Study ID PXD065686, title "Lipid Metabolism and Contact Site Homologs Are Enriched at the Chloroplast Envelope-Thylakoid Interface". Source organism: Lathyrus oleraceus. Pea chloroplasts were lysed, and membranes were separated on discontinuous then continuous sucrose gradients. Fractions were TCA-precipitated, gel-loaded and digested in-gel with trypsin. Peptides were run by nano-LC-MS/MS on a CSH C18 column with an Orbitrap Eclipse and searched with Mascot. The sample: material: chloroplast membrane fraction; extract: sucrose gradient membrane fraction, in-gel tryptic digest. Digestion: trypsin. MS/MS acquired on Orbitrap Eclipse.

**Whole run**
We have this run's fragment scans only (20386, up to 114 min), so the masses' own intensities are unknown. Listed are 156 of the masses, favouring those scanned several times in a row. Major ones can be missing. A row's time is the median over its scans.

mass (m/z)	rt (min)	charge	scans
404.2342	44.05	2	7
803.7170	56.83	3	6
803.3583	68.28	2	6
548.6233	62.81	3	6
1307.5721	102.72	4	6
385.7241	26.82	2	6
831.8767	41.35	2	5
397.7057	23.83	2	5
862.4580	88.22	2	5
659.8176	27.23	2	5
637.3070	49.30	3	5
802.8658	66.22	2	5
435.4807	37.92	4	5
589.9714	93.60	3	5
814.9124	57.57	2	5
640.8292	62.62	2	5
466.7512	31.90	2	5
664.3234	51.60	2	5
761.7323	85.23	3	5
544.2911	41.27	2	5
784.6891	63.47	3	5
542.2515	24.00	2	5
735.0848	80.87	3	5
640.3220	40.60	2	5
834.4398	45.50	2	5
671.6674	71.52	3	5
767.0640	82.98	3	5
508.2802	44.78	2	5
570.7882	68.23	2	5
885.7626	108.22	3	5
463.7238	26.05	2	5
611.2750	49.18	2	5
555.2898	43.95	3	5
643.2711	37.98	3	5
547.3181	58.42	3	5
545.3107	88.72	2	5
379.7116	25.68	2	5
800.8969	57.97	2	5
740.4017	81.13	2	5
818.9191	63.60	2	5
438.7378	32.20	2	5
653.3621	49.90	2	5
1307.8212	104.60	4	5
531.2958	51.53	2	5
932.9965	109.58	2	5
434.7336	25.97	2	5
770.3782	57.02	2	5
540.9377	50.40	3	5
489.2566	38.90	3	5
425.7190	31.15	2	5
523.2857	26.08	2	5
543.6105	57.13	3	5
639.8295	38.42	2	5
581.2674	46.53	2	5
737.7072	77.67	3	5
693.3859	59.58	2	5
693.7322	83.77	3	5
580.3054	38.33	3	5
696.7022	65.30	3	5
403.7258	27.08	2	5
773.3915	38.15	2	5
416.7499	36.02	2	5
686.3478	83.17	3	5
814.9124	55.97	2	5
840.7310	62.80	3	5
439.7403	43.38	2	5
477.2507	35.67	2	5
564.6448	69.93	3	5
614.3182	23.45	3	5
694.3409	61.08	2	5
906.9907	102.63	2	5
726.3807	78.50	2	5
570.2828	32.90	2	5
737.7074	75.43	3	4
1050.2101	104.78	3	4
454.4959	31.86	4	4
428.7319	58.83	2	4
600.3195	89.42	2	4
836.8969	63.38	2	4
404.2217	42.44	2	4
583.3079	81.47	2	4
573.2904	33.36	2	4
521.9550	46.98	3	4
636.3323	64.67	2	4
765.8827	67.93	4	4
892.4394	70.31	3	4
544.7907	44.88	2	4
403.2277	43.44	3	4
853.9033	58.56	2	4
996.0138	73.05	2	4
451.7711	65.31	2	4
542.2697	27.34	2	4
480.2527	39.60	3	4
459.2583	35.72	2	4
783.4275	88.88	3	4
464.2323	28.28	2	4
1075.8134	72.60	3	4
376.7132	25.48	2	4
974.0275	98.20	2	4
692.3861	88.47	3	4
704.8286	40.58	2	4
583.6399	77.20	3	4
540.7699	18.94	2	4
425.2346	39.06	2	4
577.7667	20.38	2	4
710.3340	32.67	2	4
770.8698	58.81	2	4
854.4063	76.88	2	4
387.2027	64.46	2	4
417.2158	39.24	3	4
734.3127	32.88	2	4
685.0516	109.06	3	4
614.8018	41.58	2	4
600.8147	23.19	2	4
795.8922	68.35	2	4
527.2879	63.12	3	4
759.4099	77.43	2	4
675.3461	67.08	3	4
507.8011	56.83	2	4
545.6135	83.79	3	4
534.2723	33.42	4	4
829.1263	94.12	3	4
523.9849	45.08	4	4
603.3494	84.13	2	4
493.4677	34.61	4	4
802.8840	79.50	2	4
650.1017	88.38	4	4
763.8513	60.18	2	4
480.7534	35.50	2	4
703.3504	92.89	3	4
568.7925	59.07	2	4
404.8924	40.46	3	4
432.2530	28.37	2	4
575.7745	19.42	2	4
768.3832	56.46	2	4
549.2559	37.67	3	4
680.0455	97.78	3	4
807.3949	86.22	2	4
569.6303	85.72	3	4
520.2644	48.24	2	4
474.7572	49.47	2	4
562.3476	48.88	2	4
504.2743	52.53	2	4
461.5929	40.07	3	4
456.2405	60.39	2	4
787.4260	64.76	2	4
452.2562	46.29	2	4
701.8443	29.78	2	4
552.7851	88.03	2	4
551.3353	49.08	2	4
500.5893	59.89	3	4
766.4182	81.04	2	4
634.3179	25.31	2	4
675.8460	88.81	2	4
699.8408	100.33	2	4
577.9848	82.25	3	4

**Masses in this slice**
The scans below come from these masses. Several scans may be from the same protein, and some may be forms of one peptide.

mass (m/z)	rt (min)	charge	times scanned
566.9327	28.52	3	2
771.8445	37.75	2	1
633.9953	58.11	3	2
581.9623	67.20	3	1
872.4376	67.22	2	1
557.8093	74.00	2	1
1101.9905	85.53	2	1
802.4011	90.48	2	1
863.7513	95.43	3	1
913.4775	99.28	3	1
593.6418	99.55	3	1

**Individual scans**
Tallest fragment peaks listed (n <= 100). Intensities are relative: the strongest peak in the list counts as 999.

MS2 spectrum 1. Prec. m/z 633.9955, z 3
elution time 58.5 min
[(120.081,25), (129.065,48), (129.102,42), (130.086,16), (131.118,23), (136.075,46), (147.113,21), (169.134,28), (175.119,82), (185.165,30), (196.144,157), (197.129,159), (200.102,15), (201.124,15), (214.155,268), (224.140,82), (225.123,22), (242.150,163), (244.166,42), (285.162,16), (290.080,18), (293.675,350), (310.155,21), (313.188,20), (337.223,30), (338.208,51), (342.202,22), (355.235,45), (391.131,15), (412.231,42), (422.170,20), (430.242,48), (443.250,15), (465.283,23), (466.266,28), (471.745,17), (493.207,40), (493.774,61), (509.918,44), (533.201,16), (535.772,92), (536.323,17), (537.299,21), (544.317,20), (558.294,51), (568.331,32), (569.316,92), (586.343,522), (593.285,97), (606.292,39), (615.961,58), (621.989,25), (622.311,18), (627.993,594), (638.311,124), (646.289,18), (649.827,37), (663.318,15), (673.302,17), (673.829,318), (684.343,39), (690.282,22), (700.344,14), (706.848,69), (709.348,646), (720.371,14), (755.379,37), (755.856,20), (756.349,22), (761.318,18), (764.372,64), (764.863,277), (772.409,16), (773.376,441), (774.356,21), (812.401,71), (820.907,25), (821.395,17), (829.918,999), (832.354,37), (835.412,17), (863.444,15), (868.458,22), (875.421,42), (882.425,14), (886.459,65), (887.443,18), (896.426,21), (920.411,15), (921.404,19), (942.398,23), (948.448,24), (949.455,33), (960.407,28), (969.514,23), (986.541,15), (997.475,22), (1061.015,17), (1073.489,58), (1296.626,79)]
Suggested sequence: QILQAAC[+57.0215]ETLADPASRR (99%)
Annotated peaks: 175.119 -> y1; 200.102 -> int(QA); 214.155 -> a2; 224.140 -> b2-H2O; 225.123 -> b2-NH3; 242.150 -> b2; 285.162 -> y5-NH3++; 290.080 -> int(C[+57.0215]E); 293.675 -> y5++; 313.188 -> int(LQA); 337.223 -> b3-H2O; 338.208 -> b3-NH3; 355.235 -> b3; 391.131 -> int(C[+57.0215]ET); 412.231 -> int(PASR); 443.250 -> y8++; 465.283 -> b4-H2O; 466.266 -> b4-NH3; 493.774 -> y9++; 536.323 -> b5-H2O; 537.299 -> b5-NH3; 558.294 -> y10++; 568.331 -> y5-H2O; 569.316 -> y5-NH3; 586.343 -> y5; 627.993 -> p-H2O+++; 638.311 -> y11++; 673.829 -> y12++; 684.343 -> y6-NH3; 700.344 -> y13-H2O++; 709.348 -> y13++; 755.379 -> y7-NH3; 764.372 -> y14-H2O++; 764.863 -> y14-NH3++; 772.409 -> y7; 773.376 -> y14++; 820.907 -> y15-H2O++; 829.918 -> y15++; 868.458 -> y8-NH3; 886.459 -> y16++; 896.426 -> b8-H2O; 969.514 -> y9-NH3; 986.541 -> y9; 997.475 -> b9-H2O; 1296.626 -> b12-H2O

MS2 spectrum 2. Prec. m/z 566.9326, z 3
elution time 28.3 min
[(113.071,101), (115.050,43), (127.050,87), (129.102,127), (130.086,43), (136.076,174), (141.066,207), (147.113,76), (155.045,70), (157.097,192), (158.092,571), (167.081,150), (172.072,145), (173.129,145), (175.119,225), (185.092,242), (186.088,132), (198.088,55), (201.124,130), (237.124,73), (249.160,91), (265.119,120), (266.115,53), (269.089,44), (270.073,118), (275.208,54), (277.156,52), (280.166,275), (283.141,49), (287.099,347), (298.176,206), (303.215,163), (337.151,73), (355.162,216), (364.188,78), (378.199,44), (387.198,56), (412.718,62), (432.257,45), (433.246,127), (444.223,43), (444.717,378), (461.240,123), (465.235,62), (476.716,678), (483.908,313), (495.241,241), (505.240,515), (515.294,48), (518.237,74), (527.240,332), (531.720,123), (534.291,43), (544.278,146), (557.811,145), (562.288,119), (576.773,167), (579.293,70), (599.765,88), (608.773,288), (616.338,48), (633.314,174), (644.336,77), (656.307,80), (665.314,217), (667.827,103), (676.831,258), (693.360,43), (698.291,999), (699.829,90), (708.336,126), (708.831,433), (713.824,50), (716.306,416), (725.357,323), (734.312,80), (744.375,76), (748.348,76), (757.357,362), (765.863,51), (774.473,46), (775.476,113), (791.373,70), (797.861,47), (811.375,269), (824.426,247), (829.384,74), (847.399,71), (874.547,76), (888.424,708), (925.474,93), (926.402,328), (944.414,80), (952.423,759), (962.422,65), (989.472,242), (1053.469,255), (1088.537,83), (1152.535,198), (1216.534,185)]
Suggested sequence: NAPSLYTPM[+15.9949]EM[+15.9949]EKR (99%)
Annotated peaks: 136.076 -> Y immonium; 158.092 -> a2; 175.119 -> y1; 186.088 -> b2; 266.115 -> b3-NH3; 280.166 -> int(PSL-H2O); 283.141 -> b3; 298.176 -> int(PSL); 303.215 -> y2; 364.188 -> int(SLY); 432.257 -> y3; 444.717 -> y7-CH4SO++; 461.240 -> int(PSLY); 465.235 -> int(SLYT); 476.716 -> y7++; 495.241 -> y8-CH4SO++; 505.240 -> y12+++; 515.294 -> y4-CH4SO; 518.237 -> y8-H2O++; 527.240 -> y8++; 562.288 -> int(PSLYT); 576.773 -> y9-CH4SO++; 579.293 -> y4; 599.765 -> y9-H2O++; 608.773 -> y9++; 633.314 -> y10-CH4SO++; 644.336 -> y5-CH4SO; 656.307 -> y10-H2O++; 665.314 -> y10++; 676.831 -> y11-CH4SO++; 699.829 -> y11-H2O++; 708.336 -> y5; 708.831 -> y11++; 725.357 -> y12-CH4SO++; 748.348 -> y12-H2O++; 757.357 -> y12++; 791.373 -> y6-CH4SO; 888.424 -> y7-CH4SO; 952.423 -> y7; 989.472 -> y8-CH4SO; 1053.469 -> y8; 1152.535 -> y9-CH4SO; 1216.534 -> y9

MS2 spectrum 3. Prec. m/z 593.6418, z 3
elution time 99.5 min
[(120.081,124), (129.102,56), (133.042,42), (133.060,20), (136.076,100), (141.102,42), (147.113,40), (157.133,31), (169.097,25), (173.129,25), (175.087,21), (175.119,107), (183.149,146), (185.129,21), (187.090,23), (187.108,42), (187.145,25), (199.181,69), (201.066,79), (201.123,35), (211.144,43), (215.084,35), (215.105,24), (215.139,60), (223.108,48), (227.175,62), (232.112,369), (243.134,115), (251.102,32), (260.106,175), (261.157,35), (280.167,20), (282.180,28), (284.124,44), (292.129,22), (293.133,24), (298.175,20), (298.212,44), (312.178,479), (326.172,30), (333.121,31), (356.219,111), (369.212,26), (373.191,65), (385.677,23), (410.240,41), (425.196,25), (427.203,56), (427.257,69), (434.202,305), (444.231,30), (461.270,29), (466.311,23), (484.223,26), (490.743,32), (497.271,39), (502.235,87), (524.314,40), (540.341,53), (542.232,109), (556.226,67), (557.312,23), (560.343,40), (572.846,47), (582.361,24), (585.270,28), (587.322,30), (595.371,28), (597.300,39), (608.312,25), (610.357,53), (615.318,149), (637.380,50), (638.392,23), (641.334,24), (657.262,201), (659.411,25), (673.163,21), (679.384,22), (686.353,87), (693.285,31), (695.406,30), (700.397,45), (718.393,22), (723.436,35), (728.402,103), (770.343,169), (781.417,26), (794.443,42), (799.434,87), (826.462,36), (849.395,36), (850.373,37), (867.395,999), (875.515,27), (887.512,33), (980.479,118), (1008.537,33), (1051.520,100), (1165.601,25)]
Suggested sequence: C[+57.0215]VLELLALPLDDDHR (99%)
Annotated peaks: 133.042 -> a1; 157.133 -> int(LA-CO); 175.119 -> y1; 183.149 -> int(LP-CO); 185.129 -> int(LA); 199.181 -> int(LL-CO); 211.144 -> int(LP); 215.139 -> int(LE-CO); 227.175 -> int(LL); 232.112 -> a2; 243.134 -> int(LE); 260.106 -> b2; 282.180 -> int(ALP); 298.212 -> int(LLA); 312.178 -> y2; 326.172 -> int(PLD); 356.219 -> int(LEL); 373.191 -> b3; 385.677 -> y6++; 425.196 -> y7-H2O++; 427.203 -> y3; 427.257 -> int(ELLA); 434.202 -> y7++; 484.223 -> b4-H2O; 490.743 -> y8++; 502.235 -> b4; 542.232 -> y4; 556.226 -> int(PLDDD); 587.322 -> a5; 615.318 -> b5; 657.262 -> y5; 693.285 -> int(PLDDDH); 728.402 -> b6; 770.343 -> y6; 799.434 -> b7; 850.373 -> y7-NH3; 867.395 -> y7; 980.479 -> y8; 1051.520 -> y9
Likely co-fragmented peptide: VPTPNVSVVDLVVQVSK/3 at m/z 594.01, with 147.113 -> y1; 298.175 -> b3; 461.270 -> y4; 560.343 -> y5; 659.411 -> y6; 794.443 -> b8; 1008.537 -> b10

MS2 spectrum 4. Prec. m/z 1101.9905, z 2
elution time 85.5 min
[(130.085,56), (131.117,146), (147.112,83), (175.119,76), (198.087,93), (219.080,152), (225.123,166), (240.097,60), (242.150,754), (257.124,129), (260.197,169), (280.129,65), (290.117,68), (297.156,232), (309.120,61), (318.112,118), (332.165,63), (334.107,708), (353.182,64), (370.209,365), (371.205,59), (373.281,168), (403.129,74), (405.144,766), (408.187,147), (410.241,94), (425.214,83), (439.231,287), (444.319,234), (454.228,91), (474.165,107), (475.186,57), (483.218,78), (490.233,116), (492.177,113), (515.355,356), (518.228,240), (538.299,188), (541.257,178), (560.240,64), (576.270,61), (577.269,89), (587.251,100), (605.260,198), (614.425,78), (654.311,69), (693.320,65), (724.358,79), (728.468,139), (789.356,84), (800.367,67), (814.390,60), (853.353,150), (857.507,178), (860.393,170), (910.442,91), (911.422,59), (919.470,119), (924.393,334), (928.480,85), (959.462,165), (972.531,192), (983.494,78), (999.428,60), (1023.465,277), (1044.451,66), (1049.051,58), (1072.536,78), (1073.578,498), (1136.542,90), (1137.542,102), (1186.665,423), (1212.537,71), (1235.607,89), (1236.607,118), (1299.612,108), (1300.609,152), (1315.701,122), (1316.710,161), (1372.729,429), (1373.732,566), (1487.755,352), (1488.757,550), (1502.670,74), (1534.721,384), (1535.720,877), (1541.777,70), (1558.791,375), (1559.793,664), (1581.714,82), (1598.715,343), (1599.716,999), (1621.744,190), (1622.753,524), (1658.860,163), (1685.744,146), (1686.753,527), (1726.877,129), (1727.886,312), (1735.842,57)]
Suggested sequence: DAM[+15.9949]ALSPSDYIVAC[+57.0215]EM[+15.9949]LER (99%)
Annotated peaks: 175.119 -> y1; 334.107 -> b3; 405.144 -> b4; 454.228 -> b5-CH4SO; 490.233 -> a5; 518.228 -> b5; 577.269 -> a6; 587.251 -> b6-H2O; 605.260 -> b6; 693.320 -> y5; 789.356 -> y6-CH4SO; 853.353 -> y6; 860.393 -> y7-CH4SO; 924.393 -> y7; 959.462 -> y8-CH4SO; 1023.465 -> y8; 1136.542 -> y9; 1137.542 -> y9 isotope; 1235.607 -> y10-CH4SO; 1236.607 -> y10-CH4SO isotope; 1299.612 -> y10; 1300.609 -> y10 isotope; 1534.721 -> y13-CH4SO; 1598.715 -> y13; 1621.744 -> y14-CH4SO; 1685.744 -> y14

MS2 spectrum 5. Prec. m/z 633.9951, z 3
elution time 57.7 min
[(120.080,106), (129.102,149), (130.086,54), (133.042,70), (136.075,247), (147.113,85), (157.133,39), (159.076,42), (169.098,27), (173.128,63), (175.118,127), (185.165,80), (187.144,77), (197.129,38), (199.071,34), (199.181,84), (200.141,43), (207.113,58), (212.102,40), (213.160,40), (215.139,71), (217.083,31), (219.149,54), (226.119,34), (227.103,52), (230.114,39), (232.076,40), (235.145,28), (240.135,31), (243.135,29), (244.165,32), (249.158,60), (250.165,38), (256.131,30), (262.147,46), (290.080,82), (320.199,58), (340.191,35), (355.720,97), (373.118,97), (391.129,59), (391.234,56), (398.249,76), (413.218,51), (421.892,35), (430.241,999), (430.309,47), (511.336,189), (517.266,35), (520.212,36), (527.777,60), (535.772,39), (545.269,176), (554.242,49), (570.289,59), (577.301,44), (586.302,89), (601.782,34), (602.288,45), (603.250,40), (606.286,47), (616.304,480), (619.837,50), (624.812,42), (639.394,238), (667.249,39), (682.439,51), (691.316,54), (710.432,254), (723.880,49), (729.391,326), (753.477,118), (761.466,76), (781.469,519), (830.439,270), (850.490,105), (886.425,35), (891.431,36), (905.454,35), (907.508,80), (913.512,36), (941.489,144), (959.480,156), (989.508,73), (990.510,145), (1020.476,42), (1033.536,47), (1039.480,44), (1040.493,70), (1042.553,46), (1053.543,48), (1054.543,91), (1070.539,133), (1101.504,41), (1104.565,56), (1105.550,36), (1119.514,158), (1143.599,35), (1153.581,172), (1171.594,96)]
Suggested sequence: RQILQAAC[+57.0215]ETLADPASR (99%)
Annotated peaks: 133.042 -> C(cam) immonium; 159.076 -> int(AS); 169.098 -> int(PA); 175.118 -> y1; 187.144 -> int(TL-CO); 197.129 -> int(TL-H2O); 207.113 -> y4-NH3++; 215.139 -> int(TL); 232.076 -> int(AC[+57.0215]); 256.131 -> int(PAS); 262.147 -> y2; 290.080 -> int(C[+57.0215]E); 320.199 -> b5++; 355.720 -> b6++; 373.118 -> int(C[+57.0215]ET-H2O); 391.129 -> int(C[+57.0215]ET); 391.234 -> b7++; 398.249 -> b3; 413.218 -> y4-NH3; 430.241 -> y4; 511.336 -> b4; 535.772 -> b9++; 545.269 -> y5; 577.301 -> b10-H2O++; 586.302 -> b10++; 616.304 -> y6; 639.394 -> b5; 682.439 -> a6; 710.432 -> b6; 729.391 -> y7; 753.477 -> a7; 781.469 -> b7; 830.439 -> y8; 941.489 -> b8; 959.480 -> y9; 1042.553 -> a9; 1070.539 -> b9; 1101.504 -> y10-H2O; 1119.514 -> y10; 1143.599 -> a10; 1153.581 -> b10-H2O; 1171.594 -> b10

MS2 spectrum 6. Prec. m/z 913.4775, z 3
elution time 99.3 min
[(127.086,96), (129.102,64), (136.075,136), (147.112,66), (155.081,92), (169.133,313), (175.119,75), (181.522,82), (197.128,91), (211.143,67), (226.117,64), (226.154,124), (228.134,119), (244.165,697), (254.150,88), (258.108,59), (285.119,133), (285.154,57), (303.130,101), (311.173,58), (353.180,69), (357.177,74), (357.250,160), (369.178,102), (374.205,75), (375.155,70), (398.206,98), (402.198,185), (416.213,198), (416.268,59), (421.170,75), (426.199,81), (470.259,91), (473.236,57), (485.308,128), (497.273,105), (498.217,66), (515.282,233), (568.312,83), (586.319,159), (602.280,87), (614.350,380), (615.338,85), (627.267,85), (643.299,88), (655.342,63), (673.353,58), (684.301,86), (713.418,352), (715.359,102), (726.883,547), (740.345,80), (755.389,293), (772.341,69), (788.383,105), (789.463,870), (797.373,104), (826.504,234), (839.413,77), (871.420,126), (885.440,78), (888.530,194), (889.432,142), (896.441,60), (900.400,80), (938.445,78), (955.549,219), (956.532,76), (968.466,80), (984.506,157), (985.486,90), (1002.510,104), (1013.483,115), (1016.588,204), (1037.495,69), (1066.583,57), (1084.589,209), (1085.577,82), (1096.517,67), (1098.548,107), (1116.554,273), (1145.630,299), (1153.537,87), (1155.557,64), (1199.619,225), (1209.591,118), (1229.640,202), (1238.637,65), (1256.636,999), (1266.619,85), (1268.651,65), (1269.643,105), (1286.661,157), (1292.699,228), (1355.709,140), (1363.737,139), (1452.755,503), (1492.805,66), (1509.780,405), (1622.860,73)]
Suggested sequence: VSGSAIASDTINLGPVGDEELVEQLPK (99%)
Annotated peaks: 127.086 -> int(GP-CO); 129.102 -> y1-H2O; 147.112 -> y1; 155.081 -> int(GP); 169.133 -> int(PV-CO); 197.128 -> int(PV); 211.143 -> int(LP); 226.117 -> b3-H2O; 226.154 -> y2-H2O; 228.134 -> int(IN); 244.165 -> y2; 254.150 -> int(GPV); 258.108 -> int(EQ); 285.154 -> int(NLG); 303.130 -> int(SGSA); 311.173 -> int(GPVG); 357.177 -> int(VEQ); 357.250 -> y3; 369.178 -> int(PVGD); 374.205 -> a5; 402.198 -> b5; 470.259 -> int(LVEQ); 485.308 -> y4; 497.273 -> b6-H2O; 498.217 -> int(PVGDE); 515.282 -> b6; 568.312 -> b7-H2O; 586.319 -> b7; 614.350 -> y5; 627.267 -> int(PVGDEE); 655.342 -> b8-H2O; 673.353 -> b8; 713.418 -> y6; 726.883 -> y13++; 755.389 -> y14++; 788.383 -> b9; 826.504 -> y7; 871.420 -> b10-H2O; 889.432 -> b10; 955.549 -> y8; 984.506 -> b11-H2O; 1002.510 -> b11; 1066.583 -> y9-H2O; 1084.589 -> y9; 1098.548 -> b12-H2O; 1116.554 -> b12; 1199.619 -> y10; 1229.640 -> b13; 1238.637 -> y11-H2O; 1256.636 -> y11; 1268.651 -> b14-H2O; 1269.643 -> b14-NH3; 1286.661 -> b14; 1355.709 -> y12; 1452.755 -> y13; 1509.780 -> y14; 1622.860 -> y15
Likely co-fragmented peptide: IGYEAFEQVPYLQIR/2 at m/z 913.48, with 175.119 -> y1; 789.463 -> y6; 888.530 -> y7; 1016.588 -> y8; 1037.495 -> b9; 1145.630 -> y9; 1292.699 -> y10; 1363.737 -> y11

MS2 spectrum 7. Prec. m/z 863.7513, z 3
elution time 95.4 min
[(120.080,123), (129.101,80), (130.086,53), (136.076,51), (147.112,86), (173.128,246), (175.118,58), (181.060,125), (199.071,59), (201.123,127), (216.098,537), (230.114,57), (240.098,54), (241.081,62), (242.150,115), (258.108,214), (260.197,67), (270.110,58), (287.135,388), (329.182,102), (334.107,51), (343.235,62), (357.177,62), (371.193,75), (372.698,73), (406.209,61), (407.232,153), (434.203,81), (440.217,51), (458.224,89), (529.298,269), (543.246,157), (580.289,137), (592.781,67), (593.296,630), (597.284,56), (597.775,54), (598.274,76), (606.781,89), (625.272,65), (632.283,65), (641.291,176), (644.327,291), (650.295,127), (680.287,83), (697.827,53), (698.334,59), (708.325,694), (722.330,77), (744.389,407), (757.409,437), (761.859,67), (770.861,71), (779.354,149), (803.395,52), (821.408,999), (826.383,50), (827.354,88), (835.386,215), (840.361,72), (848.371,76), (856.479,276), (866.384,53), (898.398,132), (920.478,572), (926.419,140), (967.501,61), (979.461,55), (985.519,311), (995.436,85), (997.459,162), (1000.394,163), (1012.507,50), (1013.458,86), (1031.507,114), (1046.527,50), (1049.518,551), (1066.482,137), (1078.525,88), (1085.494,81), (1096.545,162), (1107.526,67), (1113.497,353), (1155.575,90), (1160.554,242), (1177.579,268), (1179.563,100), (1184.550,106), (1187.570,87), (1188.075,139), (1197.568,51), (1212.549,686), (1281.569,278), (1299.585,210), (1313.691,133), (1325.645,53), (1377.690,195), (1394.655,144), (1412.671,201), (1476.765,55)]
Suggested sequence: SQAFGPDHC[+57.0215]LVSLQEVLDGEM[+15.9949]LK (99%)
Annotated peaks: 120.080 -> F immonium; 129.101 -> y1-H2O; 130.086 -> y1-NH3; 147.112 -> y1; 173.128 -> int(SL-CO); 199.071 -> b2-NH3; 201.123 -> int(SL); 216.098 -> b2; 230.114 -> int(QE-CO); 240.098 -> int(QE-H2O); 242.150 -> int(LQ); 258.108 -> int(QE); 260.197 -> y2; 270.110 -> b3-NH3; 287.135 -> b3; 329.182 -> int(SLQ); 334.107 -> int(GEM[+15.9949]); 343.235 -> y3-CH4SO; 357.177 -> int(QEV); 371.193 -> int(LQE); 406.209 -> a4; 407.232 -> y3; 434.203 -> b4; 458.224 -> int(SLQE); 529.298 -> y5-CH4SO; 580.289 -> y10-H2O++; 593.296 -> y5; 597.775 -> b11-H2O++; 598.274 -> b11-H2O++ isotope; 606.781 -> b11++; 641.291 -> b12-H2O++; 644.327 -> y6-CH4SO; 650.295 -> b12++; 697.827 -> b13-H2O++; 698.334 -> b13-H2O++ isotope; 708.325 -> y6; 722.330 -> int(PDHC[+57.0215]LV); 757.409 -> y7-CH4SO; 761.859 -> b14-H2O++; 770.861 -> b14++; 803.395 -> y7-H2O; 821.408 -> y7; 826.383 -> b15-H2O++; 835.386 -> b15++; 840.361 -> b8; 856.479 -> y8-CH4SO; 920.478 -> y8; 985.519 -> y9-CH4SO; 1000.394 -> b9; 1031.507 -> y9-H2O; 1046.527 -> y19-CH4SO++; 1049.518 -> y9; 1078.525 -> y19++; 1155.575 -> y21-CH4SO++; 1160.554 -> y10-NH3; 1177.579 -> y10; 1184.550 -> a11; 1187.570 -> y21++; 1188.075 -> y21++ isotope; 1212.549 -> b11; 1281.569 -> b12-H2O; 1299.585 -> b12; 1313.691 -> y12-CH4SO; 1377.690 -> y12; 1394.655 -> b13-H2O; 1412.671 -> b13; 1476.765 -> y13

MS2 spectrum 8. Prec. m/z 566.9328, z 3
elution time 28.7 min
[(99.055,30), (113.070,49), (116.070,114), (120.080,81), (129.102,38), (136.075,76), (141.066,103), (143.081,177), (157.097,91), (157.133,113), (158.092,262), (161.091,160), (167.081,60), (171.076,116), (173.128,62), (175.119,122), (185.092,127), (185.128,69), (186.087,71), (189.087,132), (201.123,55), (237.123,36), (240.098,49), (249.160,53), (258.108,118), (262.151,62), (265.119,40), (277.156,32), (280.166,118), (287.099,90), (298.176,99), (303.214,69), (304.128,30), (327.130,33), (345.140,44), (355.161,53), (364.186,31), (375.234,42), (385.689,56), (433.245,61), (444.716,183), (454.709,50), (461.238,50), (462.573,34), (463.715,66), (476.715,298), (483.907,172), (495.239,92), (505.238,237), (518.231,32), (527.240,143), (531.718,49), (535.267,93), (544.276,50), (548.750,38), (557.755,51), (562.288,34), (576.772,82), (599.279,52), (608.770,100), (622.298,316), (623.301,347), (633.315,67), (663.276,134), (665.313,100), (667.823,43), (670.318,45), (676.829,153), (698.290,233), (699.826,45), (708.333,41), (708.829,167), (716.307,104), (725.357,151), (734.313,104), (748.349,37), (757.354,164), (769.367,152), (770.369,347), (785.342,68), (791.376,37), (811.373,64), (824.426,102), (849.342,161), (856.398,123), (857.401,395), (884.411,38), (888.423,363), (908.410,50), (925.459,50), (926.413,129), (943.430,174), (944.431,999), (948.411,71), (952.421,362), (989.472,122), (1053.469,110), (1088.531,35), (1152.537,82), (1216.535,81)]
Same precursor as scan 2 and at about the same time. Shared peaks include that scan's y8, y8++, y9, y9++, y10++, y11++, y12++ and y12+++.
Suggested sequence: NAPSLYTPM[+15.9949]EM[+15.9949]EKR (99%)
Annotated peaks: 136.075 -> Y immonium; 158.092 -> a2; 175.119 -> y1; 186.087 -> b2; 303.214 -> y2; 444.716 -> y7-CH4SO++; 476.715 -> y7++; 495.239 -> y8-CH4SO++; 505.238 -> y12+++; 518.231 -> y8-H2O++; 527.240 -> y8++; 576.772 -> y9-CH4SO++; 608.770 -> y9++; 633.315 -> y10-CH4SO++; 665.313 -> y10++; 676.829 -> y11-CH4SO++; 699.826 -> y11-H2O++; 708.333 -> y5; 708.829 -> y11++; 725.357 -> y12-CH4SO++; 748.349 -> y12-H2O++; 757.354 -> y12++; 791.376 -> y6-CH4SO; 888.423 -> y7-CH4SO; 952.421 -> y7; 989.472 -> y8-CH4SO; 1053.469 -> y8; 1152.537 -> y9-CH4SO; 1216.535 -> y9
Likely co-fragmented peptide: STSSFSC[+57.0215]LSR/2 at m/z 566.26, with 189.087 -> b2; 262.151 -> y2; 375.234 -> y3; 535.267 -> y4; 622.298 -> y5; 769.367 -> y6; 856.398 -> y7; 943.430 -> y8

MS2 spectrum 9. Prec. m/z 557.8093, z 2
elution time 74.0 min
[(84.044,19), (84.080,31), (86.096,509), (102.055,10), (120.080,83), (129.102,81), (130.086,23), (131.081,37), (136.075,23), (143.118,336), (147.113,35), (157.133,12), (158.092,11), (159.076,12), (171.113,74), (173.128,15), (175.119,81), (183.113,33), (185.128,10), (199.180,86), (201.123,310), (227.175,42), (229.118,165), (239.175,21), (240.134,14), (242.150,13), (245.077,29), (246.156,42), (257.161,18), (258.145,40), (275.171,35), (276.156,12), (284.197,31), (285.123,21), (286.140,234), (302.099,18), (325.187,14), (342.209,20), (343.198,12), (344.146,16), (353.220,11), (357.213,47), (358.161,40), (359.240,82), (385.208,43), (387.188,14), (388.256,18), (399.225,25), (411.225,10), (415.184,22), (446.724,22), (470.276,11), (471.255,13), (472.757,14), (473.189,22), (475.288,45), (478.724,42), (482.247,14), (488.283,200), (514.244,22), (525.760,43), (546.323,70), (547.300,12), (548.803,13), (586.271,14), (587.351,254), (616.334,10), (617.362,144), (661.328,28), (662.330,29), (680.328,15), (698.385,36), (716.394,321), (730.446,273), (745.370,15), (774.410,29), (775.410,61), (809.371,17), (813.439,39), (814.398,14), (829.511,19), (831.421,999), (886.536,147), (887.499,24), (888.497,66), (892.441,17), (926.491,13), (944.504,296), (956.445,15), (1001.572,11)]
Suggested sequence: GLIDEVELAR (99%)
Annotated peaks: 84.044 -> E-H2O immonium; 86.096 -> L/I immonium; 102.055 -> E immonium; 143.118 -> a2; 157.133 -> int(LA-CO); 158.092 -> y1-NH3; 171.113 -> b2; 175.119 -> y1; 185.128 -> int(LA); 199.180 -> int(LI-CO); 201.123 -> int(ID-CO); 227.175 -> int(LI); 229.118 -> int(ID); 245.077 -> int(DE); 246.156 -> y2; 284.197 -> b3; 344.146 -> int(DEV); 358.161 -> int(IDE); 359.240 -> y3; 399.225 -> b4; 470.276 -> y4-H2O; 471.255 -> y4-NH3; 472.757 -> y8++; 473.189 -> int(DEVE); 488.283 -> y4; 548.803 -> p-H2O++; 587.351 -> y5; 698.385 -> y6-H2O; 716.394 -> y6; 814.398 -> y7-NH3; 831.421 -> y7; 926.491 -> y8-H2O; 944.504 -> y8

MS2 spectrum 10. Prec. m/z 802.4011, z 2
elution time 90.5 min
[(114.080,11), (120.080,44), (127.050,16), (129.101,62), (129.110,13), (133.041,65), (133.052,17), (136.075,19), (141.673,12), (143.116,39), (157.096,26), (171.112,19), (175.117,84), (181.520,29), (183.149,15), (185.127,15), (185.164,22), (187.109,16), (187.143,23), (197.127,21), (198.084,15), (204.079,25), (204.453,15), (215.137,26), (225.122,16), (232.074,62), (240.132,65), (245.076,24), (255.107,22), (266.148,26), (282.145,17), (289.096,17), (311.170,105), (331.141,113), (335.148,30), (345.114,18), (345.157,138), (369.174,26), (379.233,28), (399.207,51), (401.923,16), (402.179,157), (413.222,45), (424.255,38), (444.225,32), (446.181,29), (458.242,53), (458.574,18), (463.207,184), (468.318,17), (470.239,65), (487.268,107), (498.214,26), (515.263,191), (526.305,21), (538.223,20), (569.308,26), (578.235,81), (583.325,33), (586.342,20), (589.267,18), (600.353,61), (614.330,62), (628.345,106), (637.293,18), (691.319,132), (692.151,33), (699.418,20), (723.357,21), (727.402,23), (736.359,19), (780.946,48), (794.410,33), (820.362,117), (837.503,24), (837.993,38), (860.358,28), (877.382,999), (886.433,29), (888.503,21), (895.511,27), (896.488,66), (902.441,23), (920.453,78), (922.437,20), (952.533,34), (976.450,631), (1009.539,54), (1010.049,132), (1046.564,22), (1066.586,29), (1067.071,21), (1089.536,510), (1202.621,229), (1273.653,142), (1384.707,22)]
Suggested sequence: GLC[+57.0215]ALLVGELDQC[+57.0215]R (99%)
Annotated peaks: 129.101 -> int(VG-CO); 133.041 -> C(cam) immonium; 143.116 -> a2; 157.096 -> int(VG); 171.112 -> b2; 175.117 -> y1; 185.127 -> int(AL); 204.079 -> int(C[+57.0215]A-CO); 232.074 -> int(C[+57.0215]A); 289.096 -> int(QC[+57.0215]); 331.141 -> b3; 335.148 -> y2; 345.157 -> int(LC[+57.0215]A); 402.179 -> b4; 446.181 -> y3-NH3; 458.242 -> int(LC[+57.0215]AL); 463.207 -> y3; 487.268 -> a5; 515.263 -> b5; 578.235 -> y4; 600.353 -> a6; 628.345 -> b6; 691.319 -> y5; 820.362 -> y6; 860.358 -> y7-NH3; 877.382 -> y7; 976.450 -> y8; 1089.536 -> y9; 1202.621 -> y10; 1273.653 -> y11

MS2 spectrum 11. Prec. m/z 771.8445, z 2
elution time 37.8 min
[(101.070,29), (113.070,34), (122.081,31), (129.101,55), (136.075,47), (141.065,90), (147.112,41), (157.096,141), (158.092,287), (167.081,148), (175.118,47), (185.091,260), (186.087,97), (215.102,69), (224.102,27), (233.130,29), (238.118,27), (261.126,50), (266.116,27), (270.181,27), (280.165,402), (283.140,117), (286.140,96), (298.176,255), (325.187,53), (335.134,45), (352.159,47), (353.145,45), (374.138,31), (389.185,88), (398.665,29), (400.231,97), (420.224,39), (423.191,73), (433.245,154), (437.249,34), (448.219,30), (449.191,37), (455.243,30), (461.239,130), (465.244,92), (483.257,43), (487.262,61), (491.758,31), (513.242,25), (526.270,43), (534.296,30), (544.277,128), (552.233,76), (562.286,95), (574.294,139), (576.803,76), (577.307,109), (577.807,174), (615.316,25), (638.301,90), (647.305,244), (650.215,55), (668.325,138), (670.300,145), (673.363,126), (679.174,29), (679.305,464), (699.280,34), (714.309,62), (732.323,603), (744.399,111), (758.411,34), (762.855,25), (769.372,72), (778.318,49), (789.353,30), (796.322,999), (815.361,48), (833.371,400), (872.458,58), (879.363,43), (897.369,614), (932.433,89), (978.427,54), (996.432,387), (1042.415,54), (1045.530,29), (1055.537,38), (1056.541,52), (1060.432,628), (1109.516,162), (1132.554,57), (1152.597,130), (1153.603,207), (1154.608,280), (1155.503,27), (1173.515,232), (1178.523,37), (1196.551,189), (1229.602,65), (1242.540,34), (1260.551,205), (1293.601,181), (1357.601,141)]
Compared with scan 2, the neutral mass is about 156.10 Da lighter. Shared peaks include scan 2's b2 and b3. Moved by the same mass, divided by the ion's charge: that scan's y2 to 147.112 (y1 here), y4 to 423.191 (y3 here), y5 to 552.233 (y4 here), y7 to 796.322 (y6 here), y7++ to 398.665 (y6++ here).
Suggested sequence: NAPSLYTPM[+15.9949]EM[+15.9949]EK (99%)
Annotated peaks: 129.101 -> y1-H2O; 136.075 -> Y immonium; 147.112 -> y1; 158.092 -> a2; 186.087 -> b2; 266.116 -> b3-NH3; 280.165 -> int(PSL-H2O); 283.140 -> b3; 298.176 -> int(PSL); 352.159 -> b4-H2O; 353.145 -> b4-NH3; 374.138 -> int(PM[+15.9949]E); 398.665 -> y6++; 423.191 -> y3; 449.191 -> y7++; 461.239 -> int(PSLY); 465.244 -> b5-H2O; 483.257 -> b5; 552.233 -> y4; 562.286 -> int(PSLYT); 647.305 -> y11-CH4SO++; 650.215 -> int(PM[+15.9949]EM[+15.9949]E); 670.300 -> y11-H2O++; 679.305 -> y11++; 732.323 -> y6-CH4SO; 778.318 -> y6-H2O; 796.322 -> y6; 833.371 -> y7-CH4SO; 879.363 -> y7-H2O; 897.369 -> y7; 996.432 -> y8-CH4SO; 1042.415 -> y8-H2O; 1060.432 -> y8; 1109.516 -> y9-CH4SO; 1155.503 -> y9-H2O; 1173.515 -> y9; 1196.551 -> y10-CH4SO; 1242.540 -> y10-H2O; 1260.551 -> y10; 1293.601 -> y11-CH4SO; 1357.601 -> y11

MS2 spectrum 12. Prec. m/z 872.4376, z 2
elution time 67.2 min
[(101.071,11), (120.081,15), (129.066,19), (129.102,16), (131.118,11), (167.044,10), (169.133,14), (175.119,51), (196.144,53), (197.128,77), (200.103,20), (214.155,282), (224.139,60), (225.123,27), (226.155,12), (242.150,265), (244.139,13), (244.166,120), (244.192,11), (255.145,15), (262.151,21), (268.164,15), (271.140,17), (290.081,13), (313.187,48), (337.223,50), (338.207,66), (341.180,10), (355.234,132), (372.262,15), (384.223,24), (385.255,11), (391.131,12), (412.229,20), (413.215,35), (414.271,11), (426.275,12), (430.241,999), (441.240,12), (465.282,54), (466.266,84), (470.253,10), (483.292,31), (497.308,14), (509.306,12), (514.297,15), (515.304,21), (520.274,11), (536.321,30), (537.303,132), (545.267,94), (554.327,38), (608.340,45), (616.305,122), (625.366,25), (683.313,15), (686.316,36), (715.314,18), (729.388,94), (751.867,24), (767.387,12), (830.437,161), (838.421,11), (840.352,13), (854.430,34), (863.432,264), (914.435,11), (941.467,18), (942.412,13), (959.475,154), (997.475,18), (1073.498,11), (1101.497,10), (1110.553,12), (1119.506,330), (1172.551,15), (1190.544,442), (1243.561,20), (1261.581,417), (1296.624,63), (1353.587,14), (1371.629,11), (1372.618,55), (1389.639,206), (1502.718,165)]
Compared with scan 5, this peptide measures about 156.10 Da lighter. Recurring here: scan 5's y2, y4, y5, y6, y7, y8, y9 and y10. Shifted by that mass: scan 5's b3 to 242.150 (b2 here), b4 to 355.234 (b3 here), b5 to 483.292 (b4 here), b6 to 554.327 (b5 here), b7 to 625.366 (b6 here).
Suggested sequence: QILQAAC[+57.0215]ETLADPASR (99%)
Annotated peaks: 101.071 -> a1; 175.119 -> y1; 200.103 -> int(QA); 214.155 -> a2; 224.139 -> b2-H2O; 225.123 -> b2-NH3; 242.150 -> b2; 244.139 -> y2-H2O; 262.151 -> y2; 271.140 -> int(QAA); 290.081 -> int(C[+57.0215]E); 313.187 -> int(LQA); 337.223 -> b3-H2O; 338.207 -> b3-NH3; 355.234 -> b3; 384.223 -> int(LQAA); 391.131 -> int(C[+57.0215]ET); 412.229 -> y4-H2O; 413.215 -> y4-NH3; 430.241 -> y4; 465.282 -> b4-H2O; 466.266 -> b4-NH3; 483.292 -> b4; 536.321 -> b5-H2O; 537.303 -> b5-NH3; 545.267 -> y5; 554.327 -> b5; 608.340 -> b6-NH3; 616.305 -> y6; 625.366 -> b6; 686.316 -> y13-H2O++; 729.388 -> y7; 751.867 -> y14++; 767.387 -> b7-H2O; 830.437 -> y8; 863.432 -> p-H2O++; 914.435 -> b8; 941.467 -> y9-H2O; 959.475 -> y9; 997.475 -> b9-H2O; 1101.497 -> y10-H2O; 1110.553 -> b10-H2O; 1119.506 -> y10; 1190.544 -> y11; 1243.561 -> y12-H2O; 1261.581 -> y12; 1296.624 -> b12-H2O; 1371.629 -> y13-H2O; 1372.618 -> y13-NH3; 1389.639 -> y13; 1502.718 -> y14

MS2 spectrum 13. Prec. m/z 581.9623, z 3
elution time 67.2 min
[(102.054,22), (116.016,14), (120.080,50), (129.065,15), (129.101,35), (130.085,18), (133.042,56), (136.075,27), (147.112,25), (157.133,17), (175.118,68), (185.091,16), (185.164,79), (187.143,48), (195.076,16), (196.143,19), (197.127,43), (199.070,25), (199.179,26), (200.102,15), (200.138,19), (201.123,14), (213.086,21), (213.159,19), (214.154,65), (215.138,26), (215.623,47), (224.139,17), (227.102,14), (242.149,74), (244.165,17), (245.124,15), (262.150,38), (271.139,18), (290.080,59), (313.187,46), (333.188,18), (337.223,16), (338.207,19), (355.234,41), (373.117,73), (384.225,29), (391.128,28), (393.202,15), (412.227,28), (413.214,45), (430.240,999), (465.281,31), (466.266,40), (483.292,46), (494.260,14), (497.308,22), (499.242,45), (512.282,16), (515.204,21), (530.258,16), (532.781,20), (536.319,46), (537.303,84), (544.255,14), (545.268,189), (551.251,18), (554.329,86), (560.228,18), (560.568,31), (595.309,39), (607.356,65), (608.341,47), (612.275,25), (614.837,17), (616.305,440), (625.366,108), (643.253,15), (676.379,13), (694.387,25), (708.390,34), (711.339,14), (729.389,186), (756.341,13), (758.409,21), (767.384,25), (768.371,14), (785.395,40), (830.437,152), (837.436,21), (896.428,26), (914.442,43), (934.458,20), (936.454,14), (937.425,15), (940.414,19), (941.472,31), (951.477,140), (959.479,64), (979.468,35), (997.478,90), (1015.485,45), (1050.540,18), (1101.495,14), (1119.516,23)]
The same neutral mass as scan 12, at another charge and at about the same time. The peaks in common include that scan's y2, y4, y5, y6, y7, y8, y9 and y10.
Suggested sequence: QILQAAC[+57.0215]ETLADPASR (99%)
Annotated peaks: 102.054 -> E immonium; 133.042 -> C(cam) immonium; 175.118 -> y1; 185.091 -> int(DP-CO); 187.143 -> int(TL-CO); 197.127 -> int(TL-H2O); 200.102 -> int(QA); 213.086 -> int(DP); 214.154 -> a2; 215.138 -> int(TL); 215.623 -> y4++; 224.139 -> b2-H2O; 242.149 -> b2; 245.124 -> y2-NH3; 262.150 -> y2; 271.139 -> int(QAA); 290.080 -> int(C[+57.0215]E); 313.187 -> int(LQA); 333.188 -> y3; 337.223 -> b3-H2O; 338.207 -> b3-NH3; 355.234 -> b3; 373.117 -> int(C[+57.0215]ET-H2O); 384.225 -> int(LQAA); 391.128 -> int(C[+57.0215]ET); 412.227 -> y4-H2O; 413.214 -> y4-NH3; 430.240 -> y4; 465.281 -> b4-H2O; 466.266 -> b4-NH3; 483.292 -> b4; 536.319 -> b5-H2O; 537.303 -> b5-NH3; 545.268 -> y5; 551.251 -> y10-H2O++; 554.329 -> b5; 607.356 -> b6-H2O; 608.341 -> b6-NH3; 616.305 -> y6; 625.366 -> b6; 729.389 -> y7; 767.384 -> b7-H2O; 768.371 -> b7-NH3; 785.395 -> b7; 830.437 -> y8; 896.428 -> b8-H2O; 914.442 -> b8; 941.472 -> y9-H2O; 959.479 -> y9; 997.478 -> b9-H2O; 1015.485 -> b9; 1101.495 -> y10-H2O; 1119.516 -> y10

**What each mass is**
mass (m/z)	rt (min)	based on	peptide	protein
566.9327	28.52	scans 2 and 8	NAPSLYTPM[+15.9949]EM[+15.9949]EKR	ARC6 IMS domain-containing protein (A0A9D4W021)
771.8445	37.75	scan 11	NAPSLYTPM[+15.9949]EM[+15.9949]EK	ARC6 IMS domain-containing protein (A0A9D4W021)
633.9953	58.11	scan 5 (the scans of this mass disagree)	RQILQAAC[+57.0215]ETLADPASR	ARC6 IMS domain-containing protein (A0A9D4W021)
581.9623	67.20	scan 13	QILQAAC[+57.0215]ETLADPASR	ARC6 IMS domain-containing protein (A0A9D4W021)
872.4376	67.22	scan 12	QILQAAC[+57.0215]ETLADPASR	ARC6 IMS domain-containing protein (A0A9D4W021)
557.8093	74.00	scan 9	GLIDEVELAR	Flavin mononucleotide hydrolase 1 (A0A9D4XVU8)
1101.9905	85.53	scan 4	DAM[+15.9949]ALSPSDYIVAC[+57.0215]EM[+15.9949]LER	ARC6 IMS domain-containing protein (A0A9D4W021)
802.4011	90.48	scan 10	GLC[+57.0215]ALLVGELDQC[+57.0215]R	ARC6 IMS domain-containing protein (A0A9D4W021)
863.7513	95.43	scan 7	SQAFGPDHC[+57.0215]LVSLQEVLDGEM[+15.9949]LK	ARC6 IMS domain-containing protein (A0A9D4W021)
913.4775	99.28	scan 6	VSGSAIASDTINLGPVGDEELVEQLPK	ARC6 IMS domain-containing protein (A0A9D4W021)
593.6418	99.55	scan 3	C[+57.0215]VLELLALPLDDDHR	ARC6 IMS domain-containing protein (A0A9D4W021)

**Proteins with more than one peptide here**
- Scans 1, 2, 3, 4, 5, 6, 7, 8, 10, 11, 12 and 13: 10 peptides of ARC6 IMS domain-containing protein (KIW84_060142, A0A9D4W021). These scans cover residues 131-148, 222-240, 272-286, 391-404, 413-426, 640-666 and 684-706 of its 794 residues.